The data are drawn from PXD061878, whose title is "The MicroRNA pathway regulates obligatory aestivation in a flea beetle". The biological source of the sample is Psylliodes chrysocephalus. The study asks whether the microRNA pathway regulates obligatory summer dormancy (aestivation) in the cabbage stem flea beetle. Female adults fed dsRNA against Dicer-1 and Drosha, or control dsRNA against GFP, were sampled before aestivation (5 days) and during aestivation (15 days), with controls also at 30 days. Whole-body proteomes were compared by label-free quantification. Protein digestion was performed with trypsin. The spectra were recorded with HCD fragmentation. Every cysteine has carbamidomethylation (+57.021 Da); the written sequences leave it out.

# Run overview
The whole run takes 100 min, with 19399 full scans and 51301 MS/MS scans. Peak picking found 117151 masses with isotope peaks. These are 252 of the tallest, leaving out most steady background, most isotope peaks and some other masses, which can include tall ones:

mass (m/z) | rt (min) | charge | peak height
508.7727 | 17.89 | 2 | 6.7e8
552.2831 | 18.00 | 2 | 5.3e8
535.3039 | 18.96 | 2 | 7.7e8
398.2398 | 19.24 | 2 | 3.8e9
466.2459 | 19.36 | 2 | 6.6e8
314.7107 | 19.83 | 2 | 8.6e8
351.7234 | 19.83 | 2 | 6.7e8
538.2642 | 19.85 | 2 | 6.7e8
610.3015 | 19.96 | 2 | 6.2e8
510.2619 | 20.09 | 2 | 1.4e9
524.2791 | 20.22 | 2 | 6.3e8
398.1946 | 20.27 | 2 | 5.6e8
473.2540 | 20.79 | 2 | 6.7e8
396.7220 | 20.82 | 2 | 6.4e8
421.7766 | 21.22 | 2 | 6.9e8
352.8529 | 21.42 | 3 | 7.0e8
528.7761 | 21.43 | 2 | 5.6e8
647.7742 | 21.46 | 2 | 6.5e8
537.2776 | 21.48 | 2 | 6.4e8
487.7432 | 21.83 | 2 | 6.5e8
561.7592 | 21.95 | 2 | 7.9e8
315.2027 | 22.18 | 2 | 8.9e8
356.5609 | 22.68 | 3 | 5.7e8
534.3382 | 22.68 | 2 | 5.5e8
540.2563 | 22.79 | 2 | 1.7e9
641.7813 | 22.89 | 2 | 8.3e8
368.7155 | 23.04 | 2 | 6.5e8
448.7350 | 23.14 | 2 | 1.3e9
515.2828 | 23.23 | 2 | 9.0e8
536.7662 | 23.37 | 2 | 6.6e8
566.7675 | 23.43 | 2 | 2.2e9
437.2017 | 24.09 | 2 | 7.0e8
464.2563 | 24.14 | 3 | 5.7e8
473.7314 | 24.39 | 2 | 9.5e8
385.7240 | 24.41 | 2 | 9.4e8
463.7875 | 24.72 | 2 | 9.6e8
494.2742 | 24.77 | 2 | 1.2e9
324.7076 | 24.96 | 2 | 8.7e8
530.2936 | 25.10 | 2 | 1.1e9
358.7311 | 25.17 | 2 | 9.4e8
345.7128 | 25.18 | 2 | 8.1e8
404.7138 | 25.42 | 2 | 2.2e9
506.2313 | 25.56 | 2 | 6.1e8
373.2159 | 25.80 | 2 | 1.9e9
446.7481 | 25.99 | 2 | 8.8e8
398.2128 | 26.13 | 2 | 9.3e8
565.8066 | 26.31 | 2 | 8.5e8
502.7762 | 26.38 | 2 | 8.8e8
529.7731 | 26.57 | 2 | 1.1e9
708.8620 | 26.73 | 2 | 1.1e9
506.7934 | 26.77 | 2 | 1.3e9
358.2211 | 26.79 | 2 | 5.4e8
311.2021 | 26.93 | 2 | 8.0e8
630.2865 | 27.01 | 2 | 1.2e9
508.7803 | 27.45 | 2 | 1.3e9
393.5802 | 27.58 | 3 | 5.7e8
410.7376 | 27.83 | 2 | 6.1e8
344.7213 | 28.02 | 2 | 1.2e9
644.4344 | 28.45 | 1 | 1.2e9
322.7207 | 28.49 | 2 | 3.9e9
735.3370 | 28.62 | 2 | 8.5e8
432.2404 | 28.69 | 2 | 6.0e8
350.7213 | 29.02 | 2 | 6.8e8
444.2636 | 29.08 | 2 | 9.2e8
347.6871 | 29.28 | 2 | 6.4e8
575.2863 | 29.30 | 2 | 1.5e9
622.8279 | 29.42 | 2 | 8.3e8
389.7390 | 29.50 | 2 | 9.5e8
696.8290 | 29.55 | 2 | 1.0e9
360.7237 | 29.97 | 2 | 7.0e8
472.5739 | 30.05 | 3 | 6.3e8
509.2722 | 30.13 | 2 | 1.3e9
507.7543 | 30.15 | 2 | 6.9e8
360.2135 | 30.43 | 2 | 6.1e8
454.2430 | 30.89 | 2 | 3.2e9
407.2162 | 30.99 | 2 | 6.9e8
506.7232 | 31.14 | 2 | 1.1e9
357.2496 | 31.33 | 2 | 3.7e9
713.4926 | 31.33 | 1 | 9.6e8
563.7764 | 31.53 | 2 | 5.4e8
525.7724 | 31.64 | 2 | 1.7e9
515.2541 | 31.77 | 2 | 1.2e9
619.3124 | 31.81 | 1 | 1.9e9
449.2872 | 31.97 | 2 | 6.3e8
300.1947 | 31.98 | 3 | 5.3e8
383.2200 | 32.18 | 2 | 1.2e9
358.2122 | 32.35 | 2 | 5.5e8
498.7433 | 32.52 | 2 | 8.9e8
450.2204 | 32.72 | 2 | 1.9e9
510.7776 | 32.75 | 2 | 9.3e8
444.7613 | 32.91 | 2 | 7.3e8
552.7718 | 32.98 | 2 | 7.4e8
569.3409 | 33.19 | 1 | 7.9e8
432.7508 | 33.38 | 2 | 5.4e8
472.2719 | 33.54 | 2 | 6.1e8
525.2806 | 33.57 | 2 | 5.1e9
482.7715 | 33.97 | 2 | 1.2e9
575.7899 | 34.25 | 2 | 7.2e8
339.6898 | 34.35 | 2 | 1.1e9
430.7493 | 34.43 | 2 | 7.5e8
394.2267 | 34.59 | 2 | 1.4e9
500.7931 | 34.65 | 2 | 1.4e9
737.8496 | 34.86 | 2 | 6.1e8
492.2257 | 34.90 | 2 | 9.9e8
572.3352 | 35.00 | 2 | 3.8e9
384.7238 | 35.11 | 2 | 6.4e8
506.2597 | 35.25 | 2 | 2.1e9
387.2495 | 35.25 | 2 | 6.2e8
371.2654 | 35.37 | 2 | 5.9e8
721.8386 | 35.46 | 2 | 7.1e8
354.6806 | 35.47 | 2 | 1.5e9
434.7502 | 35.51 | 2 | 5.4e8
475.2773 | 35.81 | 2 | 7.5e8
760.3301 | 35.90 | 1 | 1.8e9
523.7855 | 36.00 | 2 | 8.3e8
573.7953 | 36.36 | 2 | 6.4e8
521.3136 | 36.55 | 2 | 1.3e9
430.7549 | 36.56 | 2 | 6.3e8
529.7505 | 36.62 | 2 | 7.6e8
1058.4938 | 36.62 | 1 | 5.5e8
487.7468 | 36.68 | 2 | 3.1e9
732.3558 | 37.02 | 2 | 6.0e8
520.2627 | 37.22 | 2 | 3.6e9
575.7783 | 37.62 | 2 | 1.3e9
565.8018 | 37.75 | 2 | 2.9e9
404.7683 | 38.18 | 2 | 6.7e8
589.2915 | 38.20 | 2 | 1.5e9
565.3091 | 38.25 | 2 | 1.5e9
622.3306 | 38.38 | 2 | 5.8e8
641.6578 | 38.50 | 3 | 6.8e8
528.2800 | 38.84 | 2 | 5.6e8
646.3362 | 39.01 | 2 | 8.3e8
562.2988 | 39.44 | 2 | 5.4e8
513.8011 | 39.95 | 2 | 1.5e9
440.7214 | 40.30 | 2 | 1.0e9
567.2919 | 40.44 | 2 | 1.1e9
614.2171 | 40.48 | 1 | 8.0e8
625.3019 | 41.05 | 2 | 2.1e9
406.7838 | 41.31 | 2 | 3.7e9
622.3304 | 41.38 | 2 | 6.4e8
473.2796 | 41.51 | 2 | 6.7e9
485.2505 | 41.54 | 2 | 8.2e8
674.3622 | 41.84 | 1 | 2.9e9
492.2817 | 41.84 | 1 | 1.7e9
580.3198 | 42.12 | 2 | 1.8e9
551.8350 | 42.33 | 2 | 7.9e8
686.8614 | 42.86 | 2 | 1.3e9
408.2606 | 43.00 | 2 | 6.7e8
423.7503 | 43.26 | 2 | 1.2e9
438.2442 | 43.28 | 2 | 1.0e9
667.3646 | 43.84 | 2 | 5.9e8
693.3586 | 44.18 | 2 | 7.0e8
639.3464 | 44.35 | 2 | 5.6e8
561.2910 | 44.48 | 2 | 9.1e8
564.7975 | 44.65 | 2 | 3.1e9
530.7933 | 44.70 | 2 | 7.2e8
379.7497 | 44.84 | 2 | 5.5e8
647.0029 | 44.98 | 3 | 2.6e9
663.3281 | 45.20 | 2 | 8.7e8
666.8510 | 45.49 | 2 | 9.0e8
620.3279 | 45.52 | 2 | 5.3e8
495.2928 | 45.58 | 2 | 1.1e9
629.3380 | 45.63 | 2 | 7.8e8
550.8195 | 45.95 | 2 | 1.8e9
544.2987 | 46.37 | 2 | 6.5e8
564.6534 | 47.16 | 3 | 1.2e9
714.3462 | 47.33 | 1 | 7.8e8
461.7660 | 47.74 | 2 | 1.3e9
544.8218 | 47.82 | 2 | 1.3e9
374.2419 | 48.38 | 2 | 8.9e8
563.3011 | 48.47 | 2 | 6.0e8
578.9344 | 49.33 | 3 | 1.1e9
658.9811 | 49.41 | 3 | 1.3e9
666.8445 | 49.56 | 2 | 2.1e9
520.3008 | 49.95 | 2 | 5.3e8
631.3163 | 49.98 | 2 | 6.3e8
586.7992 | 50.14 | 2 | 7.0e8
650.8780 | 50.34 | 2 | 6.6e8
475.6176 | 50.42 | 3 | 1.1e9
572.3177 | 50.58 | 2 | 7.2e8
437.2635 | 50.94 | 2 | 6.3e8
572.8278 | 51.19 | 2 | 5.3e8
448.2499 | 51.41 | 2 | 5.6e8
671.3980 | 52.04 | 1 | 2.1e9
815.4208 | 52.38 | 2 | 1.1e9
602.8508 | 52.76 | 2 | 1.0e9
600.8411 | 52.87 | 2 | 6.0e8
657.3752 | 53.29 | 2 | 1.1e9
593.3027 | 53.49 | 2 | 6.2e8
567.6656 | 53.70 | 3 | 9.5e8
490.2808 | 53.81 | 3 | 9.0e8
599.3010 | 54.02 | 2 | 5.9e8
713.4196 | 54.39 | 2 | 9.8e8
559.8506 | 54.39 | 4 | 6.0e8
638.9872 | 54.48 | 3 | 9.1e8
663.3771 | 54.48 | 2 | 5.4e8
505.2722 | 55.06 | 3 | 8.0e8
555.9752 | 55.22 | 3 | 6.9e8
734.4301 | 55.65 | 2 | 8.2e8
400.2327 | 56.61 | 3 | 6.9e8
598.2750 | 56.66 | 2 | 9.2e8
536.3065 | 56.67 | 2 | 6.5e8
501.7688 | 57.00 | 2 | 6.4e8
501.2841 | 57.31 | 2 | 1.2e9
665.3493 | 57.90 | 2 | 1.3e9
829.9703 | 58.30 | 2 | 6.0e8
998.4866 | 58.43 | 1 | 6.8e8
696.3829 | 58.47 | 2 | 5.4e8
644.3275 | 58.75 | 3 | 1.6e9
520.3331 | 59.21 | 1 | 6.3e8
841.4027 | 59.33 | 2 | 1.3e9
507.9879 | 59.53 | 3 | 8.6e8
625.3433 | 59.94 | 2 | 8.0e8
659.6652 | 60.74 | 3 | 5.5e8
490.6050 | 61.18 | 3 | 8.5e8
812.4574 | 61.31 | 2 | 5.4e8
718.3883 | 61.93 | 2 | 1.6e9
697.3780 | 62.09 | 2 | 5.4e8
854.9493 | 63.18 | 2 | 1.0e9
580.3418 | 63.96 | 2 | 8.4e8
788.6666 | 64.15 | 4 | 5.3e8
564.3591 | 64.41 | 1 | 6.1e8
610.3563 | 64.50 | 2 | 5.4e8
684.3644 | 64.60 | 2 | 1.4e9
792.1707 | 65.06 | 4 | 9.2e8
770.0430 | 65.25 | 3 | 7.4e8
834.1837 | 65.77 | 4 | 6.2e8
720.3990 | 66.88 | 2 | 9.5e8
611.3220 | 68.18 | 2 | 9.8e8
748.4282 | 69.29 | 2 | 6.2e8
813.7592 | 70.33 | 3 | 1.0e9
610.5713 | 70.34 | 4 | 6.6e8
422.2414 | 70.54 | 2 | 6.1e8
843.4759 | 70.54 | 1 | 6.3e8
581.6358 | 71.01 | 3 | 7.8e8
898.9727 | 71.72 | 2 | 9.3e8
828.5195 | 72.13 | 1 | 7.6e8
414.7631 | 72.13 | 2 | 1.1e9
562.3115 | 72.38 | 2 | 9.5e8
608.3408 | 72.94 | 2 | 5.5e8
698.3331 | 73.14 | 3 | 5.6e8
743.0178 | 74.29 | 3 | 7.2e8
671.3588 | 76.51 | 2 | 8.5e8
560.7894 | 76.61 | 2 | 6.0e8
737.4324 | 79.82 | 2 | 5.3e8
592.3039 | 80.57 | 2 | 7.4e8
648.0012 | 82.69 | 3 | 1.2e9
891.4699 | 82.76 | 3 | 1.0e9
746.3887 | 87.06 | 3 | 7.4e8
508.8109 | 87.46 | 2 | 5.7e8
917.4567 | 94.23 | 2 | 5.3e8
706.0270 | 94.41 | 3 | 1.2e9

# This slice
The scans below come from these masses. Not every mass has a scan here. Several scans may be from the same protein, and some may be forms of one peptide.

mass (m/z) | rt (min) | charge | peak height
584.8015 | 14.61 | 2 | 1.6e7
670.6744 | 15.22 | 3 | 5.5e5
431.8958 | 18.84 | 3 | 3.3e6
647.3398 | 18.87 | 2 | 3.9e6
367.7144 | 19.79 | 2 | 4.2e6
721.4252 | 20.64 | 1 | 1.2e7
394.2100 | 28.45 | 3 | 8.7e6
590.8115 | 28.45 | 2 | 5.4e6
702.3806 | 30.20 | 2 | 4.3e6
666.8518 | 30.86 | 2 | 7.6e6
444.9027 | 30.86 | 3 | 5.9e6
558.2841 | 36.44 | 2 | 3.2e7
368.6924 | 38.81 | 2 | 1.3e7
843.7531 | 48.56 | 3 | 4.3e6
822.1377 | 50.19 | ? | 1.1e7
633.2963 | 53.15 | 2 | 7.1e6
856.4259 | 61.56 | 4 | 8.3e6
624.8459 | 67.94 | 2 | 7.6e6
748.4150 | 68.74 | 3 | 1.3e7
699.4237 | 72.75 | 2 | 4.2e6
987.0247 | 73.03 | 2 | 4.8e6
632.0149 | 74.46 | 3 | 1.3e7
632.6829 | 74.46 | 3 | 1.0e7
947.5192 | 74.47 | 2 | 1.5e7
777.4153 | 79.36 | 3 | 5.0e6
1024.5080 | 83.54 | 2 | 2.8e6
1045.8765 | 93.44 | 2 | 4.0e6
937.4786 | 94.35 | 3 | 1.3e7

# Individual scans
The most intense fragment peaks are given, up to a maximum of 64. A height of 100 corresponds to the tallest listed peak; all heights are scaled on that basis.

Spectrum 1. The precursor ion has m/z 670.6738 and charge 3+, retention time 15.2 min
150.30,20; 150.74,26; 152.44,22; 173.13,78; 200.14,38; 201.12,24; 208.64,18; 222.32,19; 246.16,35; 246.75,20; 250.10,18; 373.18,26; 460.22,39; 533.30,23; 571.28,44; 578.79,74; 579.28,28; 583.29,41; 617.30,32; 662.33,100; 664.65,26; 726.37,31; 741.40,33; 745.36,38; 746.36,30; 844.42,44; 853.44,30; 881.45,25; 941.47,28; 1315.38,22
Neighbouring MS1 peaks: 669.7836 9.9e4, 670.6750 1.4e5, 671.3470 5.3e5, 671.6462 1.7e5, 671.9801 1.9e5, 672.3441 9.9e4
Candidates, best first: unknown

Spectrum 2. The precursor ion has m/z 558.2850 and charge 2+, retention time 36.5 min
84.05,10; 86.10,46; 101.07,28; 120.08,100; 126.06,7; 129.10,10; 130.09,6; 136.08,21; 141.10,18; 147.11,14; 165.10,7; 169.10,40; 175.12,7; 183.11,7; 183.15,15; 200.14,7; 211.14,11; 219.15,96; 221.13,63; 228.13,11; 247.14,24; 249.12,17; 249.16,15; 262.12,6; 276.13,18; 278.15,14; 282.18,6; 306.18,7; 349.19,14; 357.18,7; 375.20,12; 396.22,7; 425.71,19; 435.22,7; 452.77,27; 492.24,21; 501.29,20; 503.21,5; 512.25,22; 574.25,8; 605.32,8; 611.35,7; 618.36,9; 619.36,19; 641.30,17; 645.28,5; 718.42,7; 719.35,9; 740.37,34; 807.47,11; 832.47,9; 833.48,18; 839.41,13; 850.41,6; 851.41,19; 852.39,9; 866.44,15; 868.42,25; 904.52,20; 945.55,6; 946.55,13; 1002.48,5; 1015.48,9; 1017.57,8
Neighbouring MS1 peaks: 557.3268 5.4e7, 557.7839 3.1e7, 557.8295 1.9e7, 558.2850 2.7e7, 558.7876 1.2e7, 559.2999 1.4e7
Candidates, best first:
1) VFQVEYAMK at M+1 - very likely, 90%
Peak identities:
- 84.05: immonium E-H2O
- 101.07: immonium Q
- 120.08: immonium F
- 129.10: y1-H2O+
- 130.09: y1-NH3+
- 136.08: immonium Y
- 147.11: y1+
- 200.14: int QV-CO
- 219.15: a2+
- 228.13: int QV
- 247.14: b2+
- 276.13: int FQ
- 278.15: y2+
- 349.19: y3+
- 357.18: int QVE
- 375.20: b3+
- 425.71: y7-H2O++
- 512.25: y4+
- 641.30: y5+
- 740.37: y6+
- 850.41: y7-H2O+
- 851.41: y7-NH3+
- 868.42: y7+
- 1015.48: y8+

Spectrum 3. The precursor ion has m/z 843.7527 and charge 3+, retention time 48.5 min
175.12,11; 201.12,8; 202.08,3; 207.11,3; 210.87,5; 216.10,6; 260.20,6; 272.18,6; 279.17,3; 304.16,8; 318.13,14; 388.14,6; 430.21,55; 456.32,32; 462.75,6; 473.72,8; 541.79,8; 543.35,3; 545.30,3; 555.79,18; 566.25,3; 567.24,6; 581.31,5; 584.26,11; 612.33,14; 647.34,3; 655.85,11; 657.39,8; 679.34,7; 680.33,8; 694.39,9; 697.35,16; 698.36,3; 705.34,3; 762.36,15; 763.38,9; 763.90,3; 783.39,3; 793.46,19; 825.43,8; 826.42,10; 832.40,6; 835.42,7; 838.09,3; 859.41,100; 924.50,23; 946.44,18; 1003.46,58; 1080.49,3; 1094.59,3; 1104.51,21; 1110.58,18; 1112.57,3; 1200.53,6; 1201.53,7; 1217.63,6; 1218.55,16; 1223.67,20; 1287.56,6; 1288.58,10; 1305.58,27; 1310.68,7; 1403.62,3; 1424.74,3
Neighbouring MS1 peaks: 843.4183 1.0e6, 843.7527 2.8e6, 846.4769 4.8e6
Candidates, best first:
1) SKVEHLVMWLSNTGSPGCQIER at M+1 - near certain, 99%
Peak identities:
- 175.12: y1+
- 201.12: int LS
- 202.08: int SN
- 216.10: int NT
- 304.16: y2+
- 318.13: int MW
- 430.21: y7++
- 462.75: b8++
- 473.72: y8++
- 545.30: y4+
- 555.79: b9++
- 581.31: b5+
- 612.33: b10++
- 647.34: b11-NH3++
- 655.85: b11++
- 694.39: b6+
- 705.34: y5+
- 762.36: y6+
- 783.39: b14-NH3++
- 793.46: b7+
- 826.42: b15-H2O++
- 835.42: b15++
- 859.41: y7+
- 924.50: b8+
- 946.44: y8+
- 1003.46: y9+
- 1104.51: y10+
- 1110.58: b9+
- 1201.53: y11-NH3+
- 1218.55: y11+
- 1223.67: b10+
- 1287.56: y12-H2O+
- 1305.58: y12+
- 1310.68: b11+
- 1424.74: b12+

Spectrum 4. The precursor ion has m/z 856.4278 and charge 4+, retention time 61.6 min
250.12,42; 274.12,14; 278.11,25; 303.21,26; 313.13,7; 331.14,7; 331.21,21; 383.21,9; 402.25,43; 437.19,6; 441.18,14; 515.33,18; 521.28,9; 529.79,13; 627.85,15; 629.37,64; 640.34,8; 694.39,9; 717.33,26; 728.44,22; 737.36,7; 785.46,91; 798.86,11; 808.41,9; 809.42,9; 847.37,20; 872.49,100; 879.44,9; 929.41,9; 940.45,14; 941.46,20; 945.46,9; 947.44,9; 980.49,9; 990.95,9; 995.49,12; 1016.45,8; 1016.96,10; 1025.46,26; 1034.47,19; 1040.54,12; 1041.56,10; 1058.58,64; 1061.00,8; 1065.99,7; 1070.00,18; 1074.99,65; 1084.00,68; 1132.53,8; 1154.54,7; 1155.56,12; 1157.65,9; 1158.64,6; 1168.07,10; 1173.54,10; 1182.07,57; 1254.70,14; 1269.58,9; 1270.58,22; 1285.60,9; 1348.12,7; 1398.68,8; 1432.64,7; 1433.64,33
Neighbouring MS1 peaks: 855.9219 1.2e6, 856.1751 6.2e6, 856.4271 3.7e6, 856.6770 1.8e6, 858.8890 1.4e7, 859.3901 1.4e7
Candidates, best first:
1) LGCSTSSVHGWIIGEHGDSSVPVWSGVNIAGVR at M+2 - near certain, 99%
Peak identities:
- 274.12: int WS
- 331.14: b3+
- 331.21: y3+
- 383.21: int PVW
- 402.25: y4+
- 515.33: y5+
- 521.28: y10-NH3++
- 529.79: y10++
- 627.85: y12++
- 629.37: y6+
- 728.44: y7+
- 785.46: y8+
- 872.49: y9+
- 947.44: b18++
- 990.95: b19++
- 1025.46: b20-H2O++
- 1034.47: b20++
- 1041.56: y10-NH3+
- 1058.58: y10+
- 1074.99: b21-H2O++
- 1084.00: b21++
- 1132.53: b22++
- 1157.65: y11+
- 1182.07: b23++
- 1254.70: y12+
- 1285.60: b12+
- 1398.68: b13+

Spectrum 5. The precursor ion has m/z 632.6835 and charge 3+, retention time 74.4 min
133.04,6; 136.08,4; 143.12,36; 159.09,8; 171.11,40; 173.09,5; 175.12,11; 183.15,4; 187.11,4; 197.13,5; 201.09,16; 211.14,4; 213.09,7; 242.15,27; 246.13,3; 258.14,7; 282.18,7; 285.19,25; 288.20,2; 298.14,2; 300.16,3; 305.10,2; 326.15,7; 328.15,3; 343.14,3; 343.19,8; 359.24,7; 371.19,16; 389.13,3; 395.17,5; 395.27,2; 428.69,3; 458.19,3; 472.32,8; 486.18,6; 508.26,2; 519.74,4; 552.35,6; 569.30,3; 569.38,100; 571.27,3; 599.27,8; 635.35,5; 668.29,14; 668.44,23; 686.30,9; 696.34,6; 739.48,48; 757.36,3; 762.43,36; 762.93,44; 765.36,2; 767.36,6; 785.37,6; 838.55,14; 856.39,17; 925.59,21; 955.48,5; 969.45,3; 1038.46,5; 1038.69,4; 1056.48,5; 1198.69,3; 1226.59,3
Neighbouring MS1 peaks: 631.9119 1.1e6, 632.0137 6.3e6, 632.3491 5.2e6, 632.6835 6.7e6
Candidates, best first:
1) AVAEPPMCLSVAVPLAIR at M+2 - near certain, 99%
Peak identities:
- 133.04: immonium C(cam)
- 143.12: a2+
- 171.11: b2+
- 173.09: int AE-CO
- 175.12: y1+
- 183.15: int PL-CO
- 187.11: int SV
- 197.13: int VP
- 201.09: int AE
- 211.14: int PL
- 242.15: b3+
- 258.14: int SVA
- 282.18: int PLA
- 285.19: y5++
- 288.20: y2+
- 298.14: int AEP
- 300.16: int VAE
- 326.15: int PPM
- 343.19: a4+
- 359.24: y3+
- 371.19: b4+
- 389.13: int PMC
- 395.27: int PLAI
- 472.32: y4+
- 486.18: int PPMC
- 552.35: y5-NH3+
- 569.38: y5+
- 599.27: int PPMCL
- 668.44: y6+
- 686.30: int PPMCLS
- 696.34: b7+
- 739.48: y7+
- 762.43: y14++
- 762.93: y14++ M+1
- 838.55: y8+
- 925.59: y9+
- 969.45: b9+
- 1056.48: b10+
- 1198.69: y11+
- 1226.59: b12+

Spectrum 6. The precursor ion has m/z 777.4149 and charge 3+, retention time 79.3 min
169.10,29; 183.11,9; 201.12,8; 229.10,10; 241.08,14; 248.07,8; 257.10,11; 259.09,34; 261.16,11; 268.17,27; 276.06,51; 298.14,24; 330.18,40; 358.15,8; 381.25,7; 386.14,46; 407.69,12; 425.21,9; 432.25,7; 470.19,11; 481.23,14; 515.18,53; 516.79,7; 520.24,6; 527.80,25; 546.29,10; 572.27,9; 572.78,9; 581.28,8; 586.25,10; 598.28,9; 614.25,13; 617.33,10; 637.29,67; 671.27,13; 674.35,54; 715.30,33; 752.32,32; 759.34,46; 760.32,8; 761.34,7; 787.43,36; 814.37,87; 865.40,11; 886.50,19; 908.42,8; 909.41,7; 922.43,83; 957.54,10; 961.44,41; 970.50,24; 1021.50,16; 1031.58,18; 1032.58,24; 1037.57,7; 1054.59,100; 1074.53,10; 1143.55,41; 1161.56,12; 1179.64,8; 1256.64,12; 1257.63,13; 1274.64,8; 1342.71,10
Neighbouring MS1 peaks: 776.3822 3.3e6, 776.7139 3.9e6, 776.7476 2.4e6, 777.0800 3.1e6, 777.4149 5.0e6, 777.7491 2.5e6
Candidates, best first:
1) HGLDYEVFLSLPAVIGANGVEK at M+2 - near certain, 99%
Peak identities:
- 169.10: int PA
- 183.11: int LS-H2O
- 201.12: int LS
- 268.17: int PAV
- 381.25: int LPAV
- 407.69: b7++
- 432.25: y4+
- 481.23: b8++
- 527.80: y11++
- 546.29: y5+
- 581.28: b10++
- 617.33: y6+
- 674.35: y7+
- 715.30: b6+
- 787.43: y8+
- 814.37: b7+
- 886.50: y9+
- 957.54: y10+
- 961.44: b8+
- 1037.57: y11-NH3+
- 1054.59: y11+
- 1074.53: b9+
- 1143.55: b10-H2O+
- 1161.56: b10+
- 1256.64: b11-H2O+
- 1257.63: b11-H2O+ M+1
- 1274.64: b11+

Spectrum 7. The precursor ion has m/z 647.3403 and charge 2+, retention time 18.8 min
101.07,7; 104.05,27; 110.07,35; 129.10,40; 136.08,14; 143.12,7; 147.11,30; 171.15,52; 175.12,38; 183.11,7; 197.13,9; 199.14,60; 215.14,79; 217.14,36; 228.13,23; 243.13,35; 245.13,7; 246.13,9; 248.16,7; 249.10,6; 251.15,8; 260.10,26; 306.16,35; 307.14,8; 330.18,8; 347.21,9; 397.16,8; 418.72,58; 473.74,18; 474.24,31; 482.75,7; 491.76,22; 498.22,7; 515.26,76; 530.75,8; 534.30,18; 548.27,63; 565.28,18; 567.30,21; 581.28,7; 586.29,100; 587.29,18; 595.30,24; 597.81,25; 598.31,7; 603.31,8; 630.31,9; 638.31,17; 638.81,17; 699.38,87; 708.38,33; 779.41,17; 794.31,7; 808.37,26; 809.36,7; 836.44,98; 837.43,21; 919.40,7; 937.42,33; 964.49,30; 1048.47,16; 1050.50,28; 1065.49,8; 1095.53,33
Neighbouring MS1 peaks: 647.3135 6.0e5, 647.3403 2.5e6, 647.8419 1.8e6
Candidates, best first:
1) VVMQHLAPNER - near certain, 99%
Peak identities:
- 101.07: immonium Q
- 104.05: immonium M
- 110.07: immonium H
- 171.15: a2+
- 175.12: y1+
- 199.14: b2+
- 251.15: int HL
- 260.10: int MQ
- 330.18: b3+
- 397.16: int MQH
- 418.72: y7++
- 473.74: y8-H2O++
- 474.24: y8-NH3++
- 482.75: y8++
- 498.22: y4-NH3+
- 515.26: y4+
- 548.27: y9++
- 567.30: a5+
- 586.29: y5+
- 595.30: b5+
- 597.81: y10++
- 638.81: p-NH3++
- 699.38: y6+
- 708.38: b6+
- 779.41: b7+
- 836.44: y7+
- 964.49: y8+
- 1095.53: y9+

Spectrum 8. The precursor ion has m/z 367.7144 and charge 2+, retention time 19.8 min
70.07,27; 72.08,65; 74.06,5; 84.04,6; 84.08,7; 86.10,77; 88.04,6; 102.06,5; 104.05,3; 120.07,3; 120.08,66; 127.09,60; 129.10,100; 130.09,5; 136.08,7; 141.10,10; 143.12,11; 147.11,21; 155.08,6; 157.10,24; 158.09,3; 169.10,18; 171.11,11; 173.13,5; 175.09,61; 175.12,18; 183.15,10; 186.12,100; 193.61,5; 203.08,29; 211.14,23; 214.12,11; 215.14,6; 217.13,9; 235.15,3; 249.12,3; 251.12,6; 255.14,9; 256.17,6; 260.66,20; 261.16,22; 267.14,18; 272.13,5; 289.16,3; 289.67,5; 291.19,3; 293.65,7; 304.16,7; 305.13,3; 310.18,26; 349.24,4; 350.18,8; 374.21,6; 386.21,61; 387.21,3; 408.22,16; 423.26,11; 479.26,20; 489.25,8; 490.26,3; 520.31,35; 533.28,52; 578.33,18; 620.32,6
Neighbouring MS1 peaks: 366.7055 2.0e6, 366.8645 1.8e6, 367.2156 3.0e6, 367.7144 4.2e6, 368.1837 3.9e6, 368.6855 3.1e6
Candidates, best first:
1) GVVAFNK - near certain, 98%
Peak identities:
- 72.08: immonium V
- 84.08: immonium K-NH3
- 120.08: immonium F
- 129.10: a2+
- 130.09: y1-NH3+
- 147.11: y1+
- 157.10: b2+
- 256.17: b3+
- 261.16: y2+
- 289.67: y5++
- 408.22: y3+
- 479.26: y4+
- 578.33: y5+

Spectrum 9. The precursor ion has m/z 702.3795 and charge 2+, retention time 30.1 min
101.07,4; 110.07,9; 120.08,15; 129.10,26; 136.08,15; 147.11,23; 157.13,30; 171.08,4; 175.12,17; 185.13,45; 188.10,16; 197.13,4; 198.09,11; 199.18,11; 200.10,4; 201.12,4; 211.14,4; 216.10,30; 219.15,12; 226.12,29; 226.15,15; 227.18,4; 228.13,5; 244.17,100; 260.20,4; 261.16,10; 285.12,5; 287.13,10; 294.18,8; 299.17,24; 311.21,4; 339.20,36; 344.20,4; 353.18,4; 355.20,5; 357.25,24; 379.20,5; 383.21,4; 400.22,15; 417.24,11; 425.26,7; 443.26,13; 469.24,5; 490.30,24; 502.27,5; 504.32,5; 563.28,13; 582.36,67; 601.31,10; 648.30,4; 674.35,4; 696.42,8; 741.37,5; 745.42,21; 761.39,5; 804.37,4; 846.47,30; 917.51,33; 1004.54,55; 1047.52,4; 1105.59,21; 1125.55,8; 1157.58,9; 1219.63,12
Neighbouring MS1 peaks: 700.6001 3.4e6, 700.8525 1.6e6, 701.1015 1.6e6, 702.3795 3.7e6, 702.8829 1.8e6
Candidates, best first:
1) LANTSATYPQIPK - near certain, 99%
Peak identities:
- 101.07: immonium Q
- 129.10: y1-H2O+
- 136.08: immonium Y
- 147.11: y1+
- 157.13: a2+
- 185.13: b2+
- 188.10: int NT-CO
- 198.09: int NT-H2O
- 211.14: int IP
- 216.10: int NT
- 226.12: int PQ
- 226.15: y2-H2O+
- 244.17: y2+
- 287.13: int ANT
- 299.17: b3+
- 339.20: int PQI
- 357.25: y3+
- 400.22: b4+
- 469.24: b5-H2O+
- 502.27: int YPQI
- 582.36: y5+
- 601.31: y11-H2O++
- 745.42: y6+
- 846.47: y7+
- 917.51: y8+
- 1004.54: y9+
- 1105.59: y10+
- 1219.63: y11+

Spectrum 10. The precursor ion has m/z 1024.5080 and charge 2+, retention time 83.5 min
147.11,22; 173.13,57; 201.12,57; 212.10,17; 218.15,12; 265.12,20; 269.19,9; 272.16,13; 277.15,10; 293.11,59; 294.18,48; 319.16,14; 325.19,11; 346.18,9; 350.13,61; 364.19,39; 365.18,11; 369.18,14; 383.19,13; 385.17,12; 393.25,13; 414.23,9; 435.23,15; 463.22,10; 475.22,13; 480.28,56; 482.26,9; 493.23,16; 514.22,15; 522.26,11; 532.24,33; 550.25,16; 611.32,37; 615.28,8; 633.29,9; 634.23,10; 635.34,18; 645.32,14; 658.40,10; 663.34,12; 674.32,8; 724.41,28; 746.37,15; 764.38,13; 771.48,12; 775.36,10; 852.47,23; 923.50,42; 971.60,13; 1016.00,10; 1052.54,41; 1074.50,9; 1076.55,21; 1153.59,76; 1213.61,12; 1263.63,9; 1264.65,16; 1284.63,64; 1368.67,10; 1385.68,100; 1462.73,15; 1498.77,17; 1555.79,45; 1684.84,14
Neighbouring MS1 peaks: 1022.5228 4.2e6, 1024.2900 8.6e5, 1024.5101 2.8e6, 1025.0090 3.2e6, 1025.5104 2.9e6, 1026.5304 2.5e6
Candidates, best first:
1) SLYEGLTMTEAQLMSVFK - near certain, 99%
Peak identities:
- 147.11: y1+
- 173.13: a2+
- 201.12: b2+
- 265.12: int YE-CO
- 272.16: int GLT
- 277.15: y2-NH3+
- 293.11: int YE
- 294.18: y2+
- 346.18: b3-H2O+
- 350.13: int YEG
- 364.19: b3+
- 393.25: y3+
- 463.22: int LYEG
- 475.22: b4-H2O+
- 480.28: y4+
- 493.23: b4+
- 522.26: a5+
- 532.24: b5-H2O+
- 550.25: b5+
- 611.32: y5+
- 635.34: a6+
- 645.32: b6-H2O+
- 663.34: b6+
- 724.41: y6+
- 746.37: b7-H2O+
- 764.38: b7+
- 852.47: y7+
- 923.50: y8+
- 1016.00: p-NH3++
- 1052.54: y9+
- 1153.59: y10+
- 1284.63: y11+
- 1385.68: y12+
- 1498.77: y13+
- 1555.79: y14+
- 1684.84: y15+

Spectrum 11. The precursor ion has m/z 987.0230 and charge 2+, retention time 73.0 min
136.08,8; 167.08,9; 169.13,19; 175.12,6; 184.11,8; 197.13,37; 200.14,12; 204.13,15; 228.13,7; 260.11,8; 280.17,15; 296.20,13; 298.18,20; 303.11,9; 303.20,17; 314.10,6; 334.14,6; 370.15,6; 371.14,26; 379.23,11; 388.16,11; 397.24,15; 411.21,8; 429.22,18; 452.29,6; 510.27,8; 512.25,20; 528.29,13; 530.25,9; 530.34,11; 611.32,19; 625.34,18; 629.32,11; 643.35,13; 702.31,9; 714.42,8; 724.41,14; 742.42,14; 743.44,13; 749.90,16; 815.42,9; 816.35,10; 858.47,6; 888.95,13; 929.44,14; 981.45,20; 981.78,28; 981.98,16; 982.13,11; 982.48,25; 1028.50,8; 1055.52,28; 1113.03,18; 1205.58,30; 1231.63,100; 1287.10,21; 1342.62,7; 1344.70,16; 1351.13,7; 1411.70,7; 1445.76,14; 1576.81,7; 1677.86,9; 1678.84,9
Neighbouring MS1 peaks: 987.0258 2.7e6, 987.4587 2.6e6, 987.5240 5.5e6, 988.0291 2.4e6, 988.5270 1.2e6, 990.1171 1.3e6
Candidates, best first:
1) VPVTMTLPFEDNVNIVGK - near certain, 99%
Peak identities:
- 169.13: a2+
- 197.13: b2+
- 200.14: int NI-CO
- 204.13: y2+
- 228.13: int NI
- 280.17: int PVT-H2O
- 296.20: b3+
- 298.18: int PVT
- 303.20: y3+
- 334.14: int TMT
- 379.23: b4-H2O+
- 397.24: b4+
- 429.22: int PVTM
- 510.27: b5-H2O+
- 528.29: b5+
- 611.32: b6-H2O+
- 629.32: b6+
- 643.35: int PVTMTL
- 702.31: int PFEDNV
- 714.42: a7+
- 724.41: b7-H2O+
- 742.42: b7+
- 743.44: y7+
- 858.47: y8+
- 1231.63: y11+
- 1344.70: y12+
- 1445.76: y13+
- 1576.81: y14+
- 1677.86: y15+

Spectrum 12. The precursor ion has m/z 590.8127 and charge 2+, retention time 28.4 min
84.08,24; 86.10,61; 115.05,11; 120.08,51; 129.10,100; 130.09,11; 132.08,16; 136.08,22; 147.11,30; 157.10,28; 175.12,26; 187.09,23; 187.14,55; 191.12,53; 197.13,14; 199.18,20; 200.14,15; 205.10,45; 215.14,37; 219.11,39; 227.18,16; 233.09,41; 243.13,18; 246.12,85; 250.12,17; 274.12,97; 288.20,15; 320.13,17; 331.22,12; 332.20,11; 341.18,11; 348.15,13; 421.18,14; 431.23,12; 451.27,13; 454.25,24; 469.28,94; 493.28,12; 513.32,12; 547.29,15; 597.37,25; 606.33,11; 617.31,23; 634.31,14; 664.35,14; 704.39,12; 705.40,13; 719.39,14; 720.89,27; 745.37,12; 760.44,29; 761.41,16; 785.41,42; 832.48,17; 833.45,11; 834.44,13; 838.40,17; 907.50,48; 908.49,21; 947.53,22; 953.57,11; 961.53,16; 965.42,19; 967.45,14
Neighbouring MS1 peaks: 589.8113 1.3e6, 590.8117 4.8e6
Candidates, best first:
1) SWFYKPPGAK - near certain, 99%
Peak identities:
- 84.08: immonium K-NH3
- 120.08: immonium F
- 129.10: y1-H2O+
- 130.09: y1-NH3+
- 136.08: immonium Y
- 147.11: y1+
- 200.14: y2-H2O+
- 246.12: a2+
- 274.12: b2+
- 421.18: b3+
- 454.25: y8++
- 469.28: y5+
- 547.29: y9++
- 597.37: y6+
- 760.44: y7+
- 907.50: y8+

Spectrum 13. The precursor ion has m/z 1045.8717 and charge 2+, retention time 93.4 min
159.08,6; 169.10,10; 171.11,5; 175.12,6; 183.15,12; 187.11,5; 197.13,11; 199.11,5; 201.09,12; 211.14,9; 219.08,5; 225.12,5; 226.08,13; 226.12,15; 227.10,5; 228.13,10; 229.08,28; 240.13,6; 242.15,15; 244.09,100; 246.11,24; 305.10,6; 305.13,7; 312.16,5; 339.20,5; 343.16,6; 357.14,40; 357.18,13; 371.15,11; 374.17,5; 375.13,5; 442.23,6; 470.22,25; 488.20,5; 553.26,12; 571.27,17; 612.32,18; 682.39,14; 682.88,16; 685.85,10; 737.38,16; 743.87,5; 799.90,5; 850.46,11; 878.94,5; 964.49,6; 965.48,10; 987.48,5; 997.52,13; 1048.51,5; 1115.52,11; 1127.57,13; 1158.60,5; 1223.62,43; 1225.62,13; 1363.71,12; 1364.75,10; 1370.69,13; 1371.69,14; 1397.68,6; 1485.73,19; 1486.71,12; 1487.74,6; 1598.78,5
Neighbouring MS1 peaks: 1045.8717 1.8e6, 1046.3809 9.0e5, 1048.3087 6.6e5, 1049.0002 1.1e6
Candidates, best first: unknown

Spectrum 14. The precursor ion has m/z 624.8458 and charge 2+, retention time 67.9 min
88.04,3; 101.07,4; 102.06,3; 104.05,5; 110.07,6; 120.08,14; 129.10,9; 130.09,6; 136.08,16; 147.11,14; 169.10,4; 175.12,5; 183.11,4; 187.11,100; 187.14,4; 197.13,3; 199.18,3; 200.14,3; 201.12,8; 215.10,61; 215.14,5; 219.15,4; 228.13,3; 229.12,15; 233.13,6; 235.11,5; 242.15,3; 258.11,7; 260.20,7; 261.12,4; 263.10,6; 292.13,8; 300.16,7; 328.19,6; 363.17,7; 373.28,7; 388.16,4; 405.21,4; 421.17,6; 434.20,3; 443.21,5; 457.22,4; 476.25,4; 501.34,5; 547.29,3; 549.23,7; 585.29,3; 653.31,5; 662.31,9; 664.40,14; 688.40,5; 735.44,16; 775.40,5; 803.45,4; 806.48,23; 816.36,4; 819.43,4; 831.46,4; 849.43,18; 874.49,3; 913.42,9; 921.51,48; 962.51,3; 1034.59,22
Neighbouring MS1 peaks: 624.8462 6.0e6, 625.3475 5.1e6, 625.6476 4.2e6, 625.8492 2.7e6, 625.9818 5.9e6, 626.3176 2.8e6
Candidates, best first:
1) DVIDAAYQIIK - near certain, 99%
Peak identities:
- 88.04: a1+
- 101.07: immonium Q
- 129.10: y1-H2O+
- 130.09: y1-NH3+
- 136.08: immonium Y
- 147.11: y1+
- 187.11: a2+
- 201.12: int ID-CO
- 215.10: b2+
- 229.12: int ID
- 235.11: int AY
- 242.15: int QI
- 258.11: int DAA
- 260.20: y2+
- 292.13: int YQ
- 300.16: int IDA
- 328.19: b3+
- 363.17: int AYQ
- 373.28: y3+
- 405.21: int YQI
- 421.17: int DAAY
- 434.20: int AAYQ
- 443.21: b4+
- 476.25: int AYQI
- 501.34: y4+
- 585.29: b6+
- 664.40: y5+
- 735.44: y6+
- 806.48: y7+
- 921.51: y8+
- 1034.59: y9+

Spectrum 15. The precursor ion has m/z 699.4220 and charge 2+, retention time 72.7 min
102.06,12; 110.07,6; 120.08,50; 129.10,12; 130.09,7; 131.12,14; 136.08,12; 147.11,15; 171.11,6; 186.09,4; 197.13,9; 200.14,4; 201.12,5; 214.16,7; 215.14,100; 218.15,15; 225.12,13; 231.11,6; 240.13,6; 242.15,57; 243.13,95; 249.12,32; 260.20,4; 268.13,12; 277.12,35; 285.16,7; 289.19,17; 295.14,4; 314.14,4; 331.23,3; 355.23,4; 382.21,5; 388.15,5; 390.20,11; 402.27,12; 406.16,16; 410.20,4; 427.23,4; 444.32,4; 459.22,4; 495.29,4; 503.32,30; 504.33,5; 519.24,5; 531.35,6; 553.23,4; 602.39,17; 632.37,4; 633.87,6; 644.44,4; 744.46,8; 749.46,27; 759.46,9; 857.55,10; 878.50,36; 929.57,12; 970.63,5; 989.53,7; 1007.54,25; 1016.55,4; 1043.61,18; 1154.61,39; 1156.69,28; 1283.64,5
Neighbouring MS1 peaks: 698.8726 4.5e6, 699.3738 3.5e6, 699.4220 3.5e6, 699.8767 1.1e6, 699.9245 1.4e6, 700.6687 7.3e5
Candidates, best first:
1) IQINGLDLSLALK - near certain, 99%
Peak identities:
- 129.10: y1-H2O+
- 130.09: y1-NH3+
- 147.11: y1+
- 214.16: a2+
- 225.12: b2-NH3+
- 242.15: b2+
- 260.20: y2+
- 285.16: int ING
- 331.23: y3+
- 355.23: b3+
- 444.32: y4+
- 531.35: y5+
- 633.87: y12-H2O++
- 644.44: y6+
- 759.46: y7+
- 929.57: y9+
- 1043.61: y10+
- 1156.69: y11+

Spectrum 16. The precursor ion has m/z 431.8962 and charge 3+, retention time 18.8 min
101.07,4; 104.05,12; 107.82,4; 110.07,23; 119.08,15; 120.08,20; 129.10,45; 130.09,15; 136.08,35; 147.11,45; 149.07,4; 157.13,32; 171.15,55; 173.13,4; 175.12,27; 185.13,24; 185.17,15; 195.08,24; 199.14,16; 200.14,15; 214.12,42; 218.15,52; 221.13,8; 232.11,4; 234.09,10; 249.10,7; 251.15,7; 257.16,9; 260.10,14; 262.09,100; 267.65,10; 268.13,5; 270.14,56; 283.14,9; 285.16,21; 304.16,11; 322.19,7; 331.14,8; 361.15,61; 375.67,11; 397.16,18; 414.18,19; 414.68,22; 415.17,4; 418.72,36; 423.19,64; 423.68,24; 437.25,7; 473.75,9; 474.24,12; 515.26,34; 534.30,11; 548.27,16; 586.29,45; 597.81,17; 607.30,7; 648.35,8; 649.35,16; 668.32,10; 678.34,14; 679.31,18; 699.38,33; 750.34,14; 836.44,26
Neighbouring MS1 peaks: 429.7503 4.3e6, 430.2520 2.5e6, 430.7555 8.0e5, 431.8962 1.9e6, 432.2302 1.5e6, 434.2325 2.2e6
Same neutral mass as scan 7, at another charge and at about the same time. The peaks in common include scan 7's y1+, y4+, y5+, y6+, y7+, y7++, y9++ and y10++.
Candidates, best first:
1) VVMQHLAPNER - near certain, 99%
Peak identities:
- 101.07: immonium Q
- 104.05: immonium M
- 110.07: immonium H
- 171.15: a2+
- 175.12: y1+
- 199.14: b2+
- 304.16: y2+
- 322.19: int HLA
- 397.16: int MQH
- 418.72: y7++
- 473.75: y8-H2O++
- 474.24: y8-NH3++
- 515.26: y4+
- 548.27: y9++
- 586.29: y5+
- 597.81: y10++
- 699.38: y6+
- 836.44: y7+

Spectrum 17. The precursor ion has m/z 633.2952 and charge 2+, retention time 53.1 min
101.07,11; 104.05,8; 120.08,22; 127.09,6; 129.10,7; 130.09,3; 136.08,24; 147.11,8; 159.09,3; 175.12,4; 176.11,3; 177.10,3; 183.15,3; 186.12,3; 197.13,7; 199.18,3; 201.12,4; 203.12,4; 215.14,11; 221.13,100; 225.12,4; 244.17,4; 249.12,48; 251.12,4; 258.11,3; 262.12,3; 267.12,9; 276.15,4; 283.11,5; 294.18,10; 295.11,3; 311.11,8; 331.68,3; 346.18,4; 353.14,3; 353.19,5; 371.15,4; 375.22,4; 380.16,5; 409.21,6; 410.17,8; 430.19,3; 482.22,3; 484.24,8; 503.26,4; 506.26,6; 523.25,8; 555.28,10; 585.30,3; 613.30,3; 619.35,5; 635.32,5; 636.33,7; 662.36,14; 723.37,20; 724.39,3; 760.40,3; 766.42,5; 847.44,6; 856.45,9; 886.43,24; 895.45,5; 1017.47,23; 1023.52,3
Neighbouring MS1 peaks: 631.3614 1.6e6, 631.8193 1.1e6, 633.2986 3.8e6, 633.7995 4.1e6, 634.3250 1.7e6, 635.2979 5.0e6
Candidates, best first:
1) TFMYSLNDFK - near certain, 99%
Peak identities:
- 104.05: immonium M
- 120.08: immonium F
- 129.10: y1-H2O+
- 130.09: y1-NH3+
- 136.08: immonium Y
- 147.11: y1+
- 201.12: int SL
- 221.13: a2+
- 249.12: b2+
- 267.12: int MY-CO
- 294.18: y2+
- 295.11: int MY
- 380.16: b3+
- 409.21: y3+
- 430.19: int SLND
- 523.25: y4+
- 636.33: y5+
- 723.37: y6+
- 886.43: y7+
- 1017.47: y8+

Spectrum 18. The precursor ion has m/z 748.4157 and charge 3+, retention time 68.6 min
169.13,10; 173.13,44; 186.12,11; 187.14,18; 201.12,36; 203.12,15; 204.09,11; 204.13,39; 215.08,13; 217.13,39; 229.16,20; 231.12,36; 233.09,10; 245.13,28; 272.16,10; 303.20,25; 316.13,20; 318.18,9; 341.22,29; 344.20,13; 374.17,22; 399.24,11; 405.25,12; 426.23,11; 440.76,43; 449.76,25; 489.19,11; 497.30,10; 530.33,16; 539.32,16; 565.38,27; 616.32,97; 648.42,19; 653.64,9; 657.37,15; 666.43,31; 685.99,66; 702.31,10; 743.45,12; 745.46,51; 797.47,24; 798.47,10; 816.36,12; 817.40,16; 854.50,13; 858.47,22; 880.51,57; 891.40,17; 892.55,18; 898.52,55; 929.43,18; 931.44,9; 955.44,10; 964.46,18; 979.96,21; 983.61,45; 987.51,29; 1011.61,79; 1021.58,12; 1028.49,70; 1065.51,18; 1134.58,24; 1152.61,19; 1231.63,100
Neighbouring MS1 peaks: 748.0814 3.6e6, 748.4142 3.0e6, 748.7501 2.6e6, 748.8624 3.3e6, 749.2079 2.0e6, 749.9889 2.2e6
Candidates, best first:
1) LRVPVTMTLPFEDNVNIVGK at M+1 - near certain, 99%
Peak identities:
- 173.13: int VT-CO
- 186.12: y2-H2O+
- 201.12: int VT
- 204.13: y2+
- 215.08: int TM-H2O
- 217.13: int PF-CO
- 233.09: int TM
- 245.13: int PF
- 303.20: y3+
- 374.17: int PFE
- 399.24: b7++
- 440.76: b8-H2O++
- 449.76: b8++
- 497.30: b9-H2O++
- 530.33: y5+
- 565.38: b5+
- 616.32: y11++
- 648.42: b6-H2O+
- 666.43: b6+
- 702.31: int PFEDNV
- 743.45: y7+
- 797.47: b7+
- 858.47: y8+
- 880.51: b8-H2O+
- 898.52: b8+
- 983.61: a9+
- 987.51: y9+
- 1011.61: b9+
- 1134.58: y10+
- 1231.63: y11+

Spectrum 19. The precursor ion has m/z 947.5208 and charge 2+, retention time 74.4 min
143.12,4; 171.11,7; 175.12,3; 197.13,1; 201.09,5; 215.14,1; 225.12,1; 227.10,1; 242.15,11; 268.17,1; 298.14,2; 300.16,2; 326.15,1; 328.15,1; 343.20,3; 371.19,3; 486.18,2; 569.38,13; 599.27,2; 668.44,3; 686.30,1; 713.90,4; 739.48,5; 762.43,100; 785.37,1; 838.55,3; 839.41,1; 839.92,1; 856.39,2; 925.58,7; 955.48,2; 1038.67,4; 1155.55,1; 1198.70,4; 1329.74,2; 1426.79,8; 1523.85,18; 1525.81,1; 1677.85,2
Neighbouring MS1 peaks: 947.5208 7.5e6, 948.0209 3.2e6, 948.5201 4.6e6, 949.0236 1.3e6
Candidates, best first:
1) AVAEPPMCLSVAVPLAIR - near certain, 99%
Peak identities:
- 143.12: a2+
- 171.11: b2+
- 175.12: y1+
- 197.13: int VP
- 201.09: int AE
- 227.10: int EP
- 242.15: b3+
- 268.17: int AVP
- 298.14: int AEP
- 300.16: int VAE
- 326.15: int PPM
- 343.20: a4+
- 371.19: b4+
- 486.18: int PPMC
- 569.38: y5+
- 599.27: int PPMCL
- 668.44: y6+
- 686.30: int PPMCLS
- 713.90: y13++
- 739.48: y7+
- 762.43: y14++
- 838.55: y8+
- 925.58: y9+
- 1038.67: y10+
- 1155.55: b11+
- 1198.70: y11+
- 1329.74: y12+
- 1426.79: y13+
- 1523.85: y14+

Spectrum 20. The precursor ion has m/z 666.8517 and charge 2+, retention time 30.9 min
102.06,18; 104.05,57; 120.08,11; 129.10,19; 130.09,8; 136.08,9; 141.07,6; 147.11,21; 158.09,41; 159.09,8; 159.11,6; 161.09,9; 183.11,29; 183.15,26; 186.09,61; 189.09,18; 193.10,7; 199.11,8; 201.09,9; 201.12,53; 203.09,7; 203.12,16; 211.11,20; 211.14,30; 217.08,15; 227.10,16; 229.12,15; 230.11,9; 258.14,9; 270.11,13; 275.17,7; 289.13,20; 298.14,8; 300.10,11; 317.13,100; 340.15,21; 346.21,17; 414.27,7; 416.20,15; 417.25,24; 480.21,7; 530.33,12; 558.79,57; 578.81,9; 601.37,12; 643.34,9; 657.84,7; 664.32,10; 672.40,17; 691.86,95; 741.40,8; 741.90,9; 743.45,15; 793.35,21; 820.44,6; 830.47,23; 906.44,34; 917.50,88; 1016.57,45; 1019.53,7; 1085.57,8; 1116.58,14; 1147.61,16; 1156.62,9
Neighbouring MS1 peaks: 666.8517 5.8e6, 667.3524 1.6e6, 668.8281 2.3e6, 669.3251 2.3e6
Candidates, best first:
1) NAMVSSAAALAAQK - near certain, 99%
Peak identities:
- 104.05: immonium M
- 129.10: y1-H2O+
- 130.09: y1-NH3+
- 147.11: y1+
- 158.09: a2+
- 186.09: b2+
- 203.09: int AM
- 230.11: int SAA
- 258.14: y2-NH3+
- 275.17: y2+
- 289.13: a3+
- 300.10: b3-NH3+
- 317.13: b3+
- 346.21: y3+
- 416.20: b4+
- 417.25: y4+
- 530.33: y5+
- 601.37: y6+
- 657.84: p-H2O++
- 672.40: y7+
- 743.45: y8+
- 830.47: y9+
- 917.50: y10+
- 1016.57: y11+
- 1147.61: y12+

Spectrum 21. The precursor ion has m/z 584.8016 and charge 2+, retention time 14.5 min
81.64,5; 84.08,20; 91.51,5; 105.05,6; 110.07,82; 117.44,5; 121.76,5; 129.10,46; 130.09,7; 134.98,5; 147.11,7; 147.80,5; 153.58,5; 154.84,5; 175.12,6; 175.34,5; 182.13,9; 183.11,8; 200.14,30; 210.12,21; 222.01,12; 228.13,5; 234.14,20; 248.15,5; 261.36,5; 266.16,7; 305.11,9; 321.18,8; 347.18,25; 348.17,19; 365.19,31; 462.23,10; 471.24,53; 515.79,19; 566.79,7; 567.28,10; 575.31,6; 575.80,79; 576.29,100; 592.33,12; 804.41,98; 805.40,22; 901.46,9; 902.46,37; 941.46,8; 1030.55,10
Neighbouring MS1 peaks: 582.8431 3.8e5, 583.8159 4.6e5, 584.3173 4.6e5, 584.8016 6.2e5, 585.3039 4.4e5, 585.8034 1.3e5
Candidates, best first: unknown

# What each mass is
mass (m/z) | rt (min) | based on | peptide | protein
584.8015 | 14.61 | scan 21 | not assigned | -
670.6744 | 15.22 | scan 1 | not assigned | -
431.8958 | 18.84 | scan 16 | VVMQHLAPNER | L-lactate dehydrogenase (A0A9P0CCN5)
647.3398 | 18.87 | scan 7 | VVMQHLAPNER | L-lactate dehydrogenase (A0A9P0CCN5)
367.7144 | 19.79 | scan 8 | GVVAFNK | Indole-3-acetaldehyde oxidase (A0A9P0CKE7)
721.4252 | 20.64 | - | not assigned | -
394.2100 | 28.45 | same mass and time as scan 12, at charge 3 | SWFYKPPGAK | Indole-3-acetaldehyde oxidase (A0A9P0CKE7)
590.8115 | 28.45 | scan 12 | SWFYKPPGAK | Indole-3-acetaldehyde oxidase (A0A9P0CKE7)
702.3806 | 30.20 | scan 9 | LANTSATYPQIPK | Indole-3-acetaldehyde oxidase (A0A9P0CKE7)
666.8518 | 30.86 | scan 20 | NAMVSSAAALAAQK | Indole-3-acetaldehyde oxidase (A0A9P0CKE7)
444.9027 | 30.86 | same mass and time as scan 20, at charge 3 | NAMVSSAAALAAQK | Indole-3-acetaldehyde oxidase (A0A9P0CKE7)
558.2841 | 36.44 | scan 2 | VFQVEYAMK at M+1 | Proteasome subunit alpha type (A0A9P0CDY8)
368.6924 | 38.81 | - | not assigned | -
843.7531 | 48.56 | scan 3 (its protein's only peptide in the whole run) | SKVEHLVMWLSNTGSPGCQIER at M+1 | acylphosphatase (A0A9P0G7Z4) (rests on one peptide)
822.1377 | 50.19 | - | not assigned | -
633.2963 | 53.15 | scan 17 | TFMYSLNDFK | Indole-3-acetaldehyde oxidase (A0A9P0CKE7)
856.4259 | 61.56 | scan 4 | LGCSTSSVHGWIIGEHGDSSVPVWSGVNIAGVR at M+2 | L-lactate dehydrogenase (A0A9P0CCN5)
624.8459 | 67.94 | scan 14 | DVIDAAYQIIK | L-lactate dehydrogenase (A0A9P0CCN5)
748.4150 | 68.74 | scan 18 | LRVPVTMTLPFEDNVNIVGK at M+1 | Indole-3-acetaldehyde oxidase (A0A9P0CKE7)
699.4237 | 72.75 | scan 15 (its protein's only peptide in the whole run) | IQINGLDLSLALK | phosphoinositide 5-phosphatase (A0A9P0CNJ8) (rests on one peptide)
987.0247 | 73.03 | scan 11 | VPVTMTLPFEDNVNIVGK | Indole-3-acetaldehyde oxidase (A0A9P0CKE7)
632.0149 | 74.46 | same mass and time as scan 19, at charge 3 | AVAEPPMCLSVAVPLAIR | Indole-3-acetaldehyde oxidase (A0A9P0CKE7)
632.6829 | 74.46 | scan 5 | AVAEPPMCLSVAVPLAIR at M+2 | Indole-3-acetaldehyde oxidase (A0A9P0CKE7)
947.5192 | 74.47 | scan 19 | AVAEPPMCLSVAVPLAIR | Indole-3-acetaldehyde oxidase (A0A9P0CKE7)
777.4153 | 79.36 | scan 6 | HGLDYEVFLSLPAVIGANGVEK at M+2 | L-lactate dehydrogenase (A0A9P0CCN5)
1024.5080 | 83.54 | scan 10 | SLYEGLTMTEAQLMSVFK | GrpE protein homolog (A0A9P0D754)
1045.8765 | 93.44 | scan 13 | not assigned | -
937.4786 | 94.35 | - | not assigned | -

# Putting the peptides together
- Scans 4, 6, 7, 14 and 16: 4 peptides of L-lactate dehydrogenase (PSYICH_LOCUS23, A0A9P0CCN5). These scans cover residues 178-210, 233-243 and 281-313 of its 332 residues.
- Scans 5, 8, 9, 11, 12, 17, 18, 19 and 20: 8 peptides of Indole-3-acetaldehyde oxidase (PSYICH_LOCUS2280, A0A9P0CKE7). These scans cover residues 761-794, 897-909, 926-932, 1155-1164, 1189-1206 and 1235-1244 of its 1249 residues.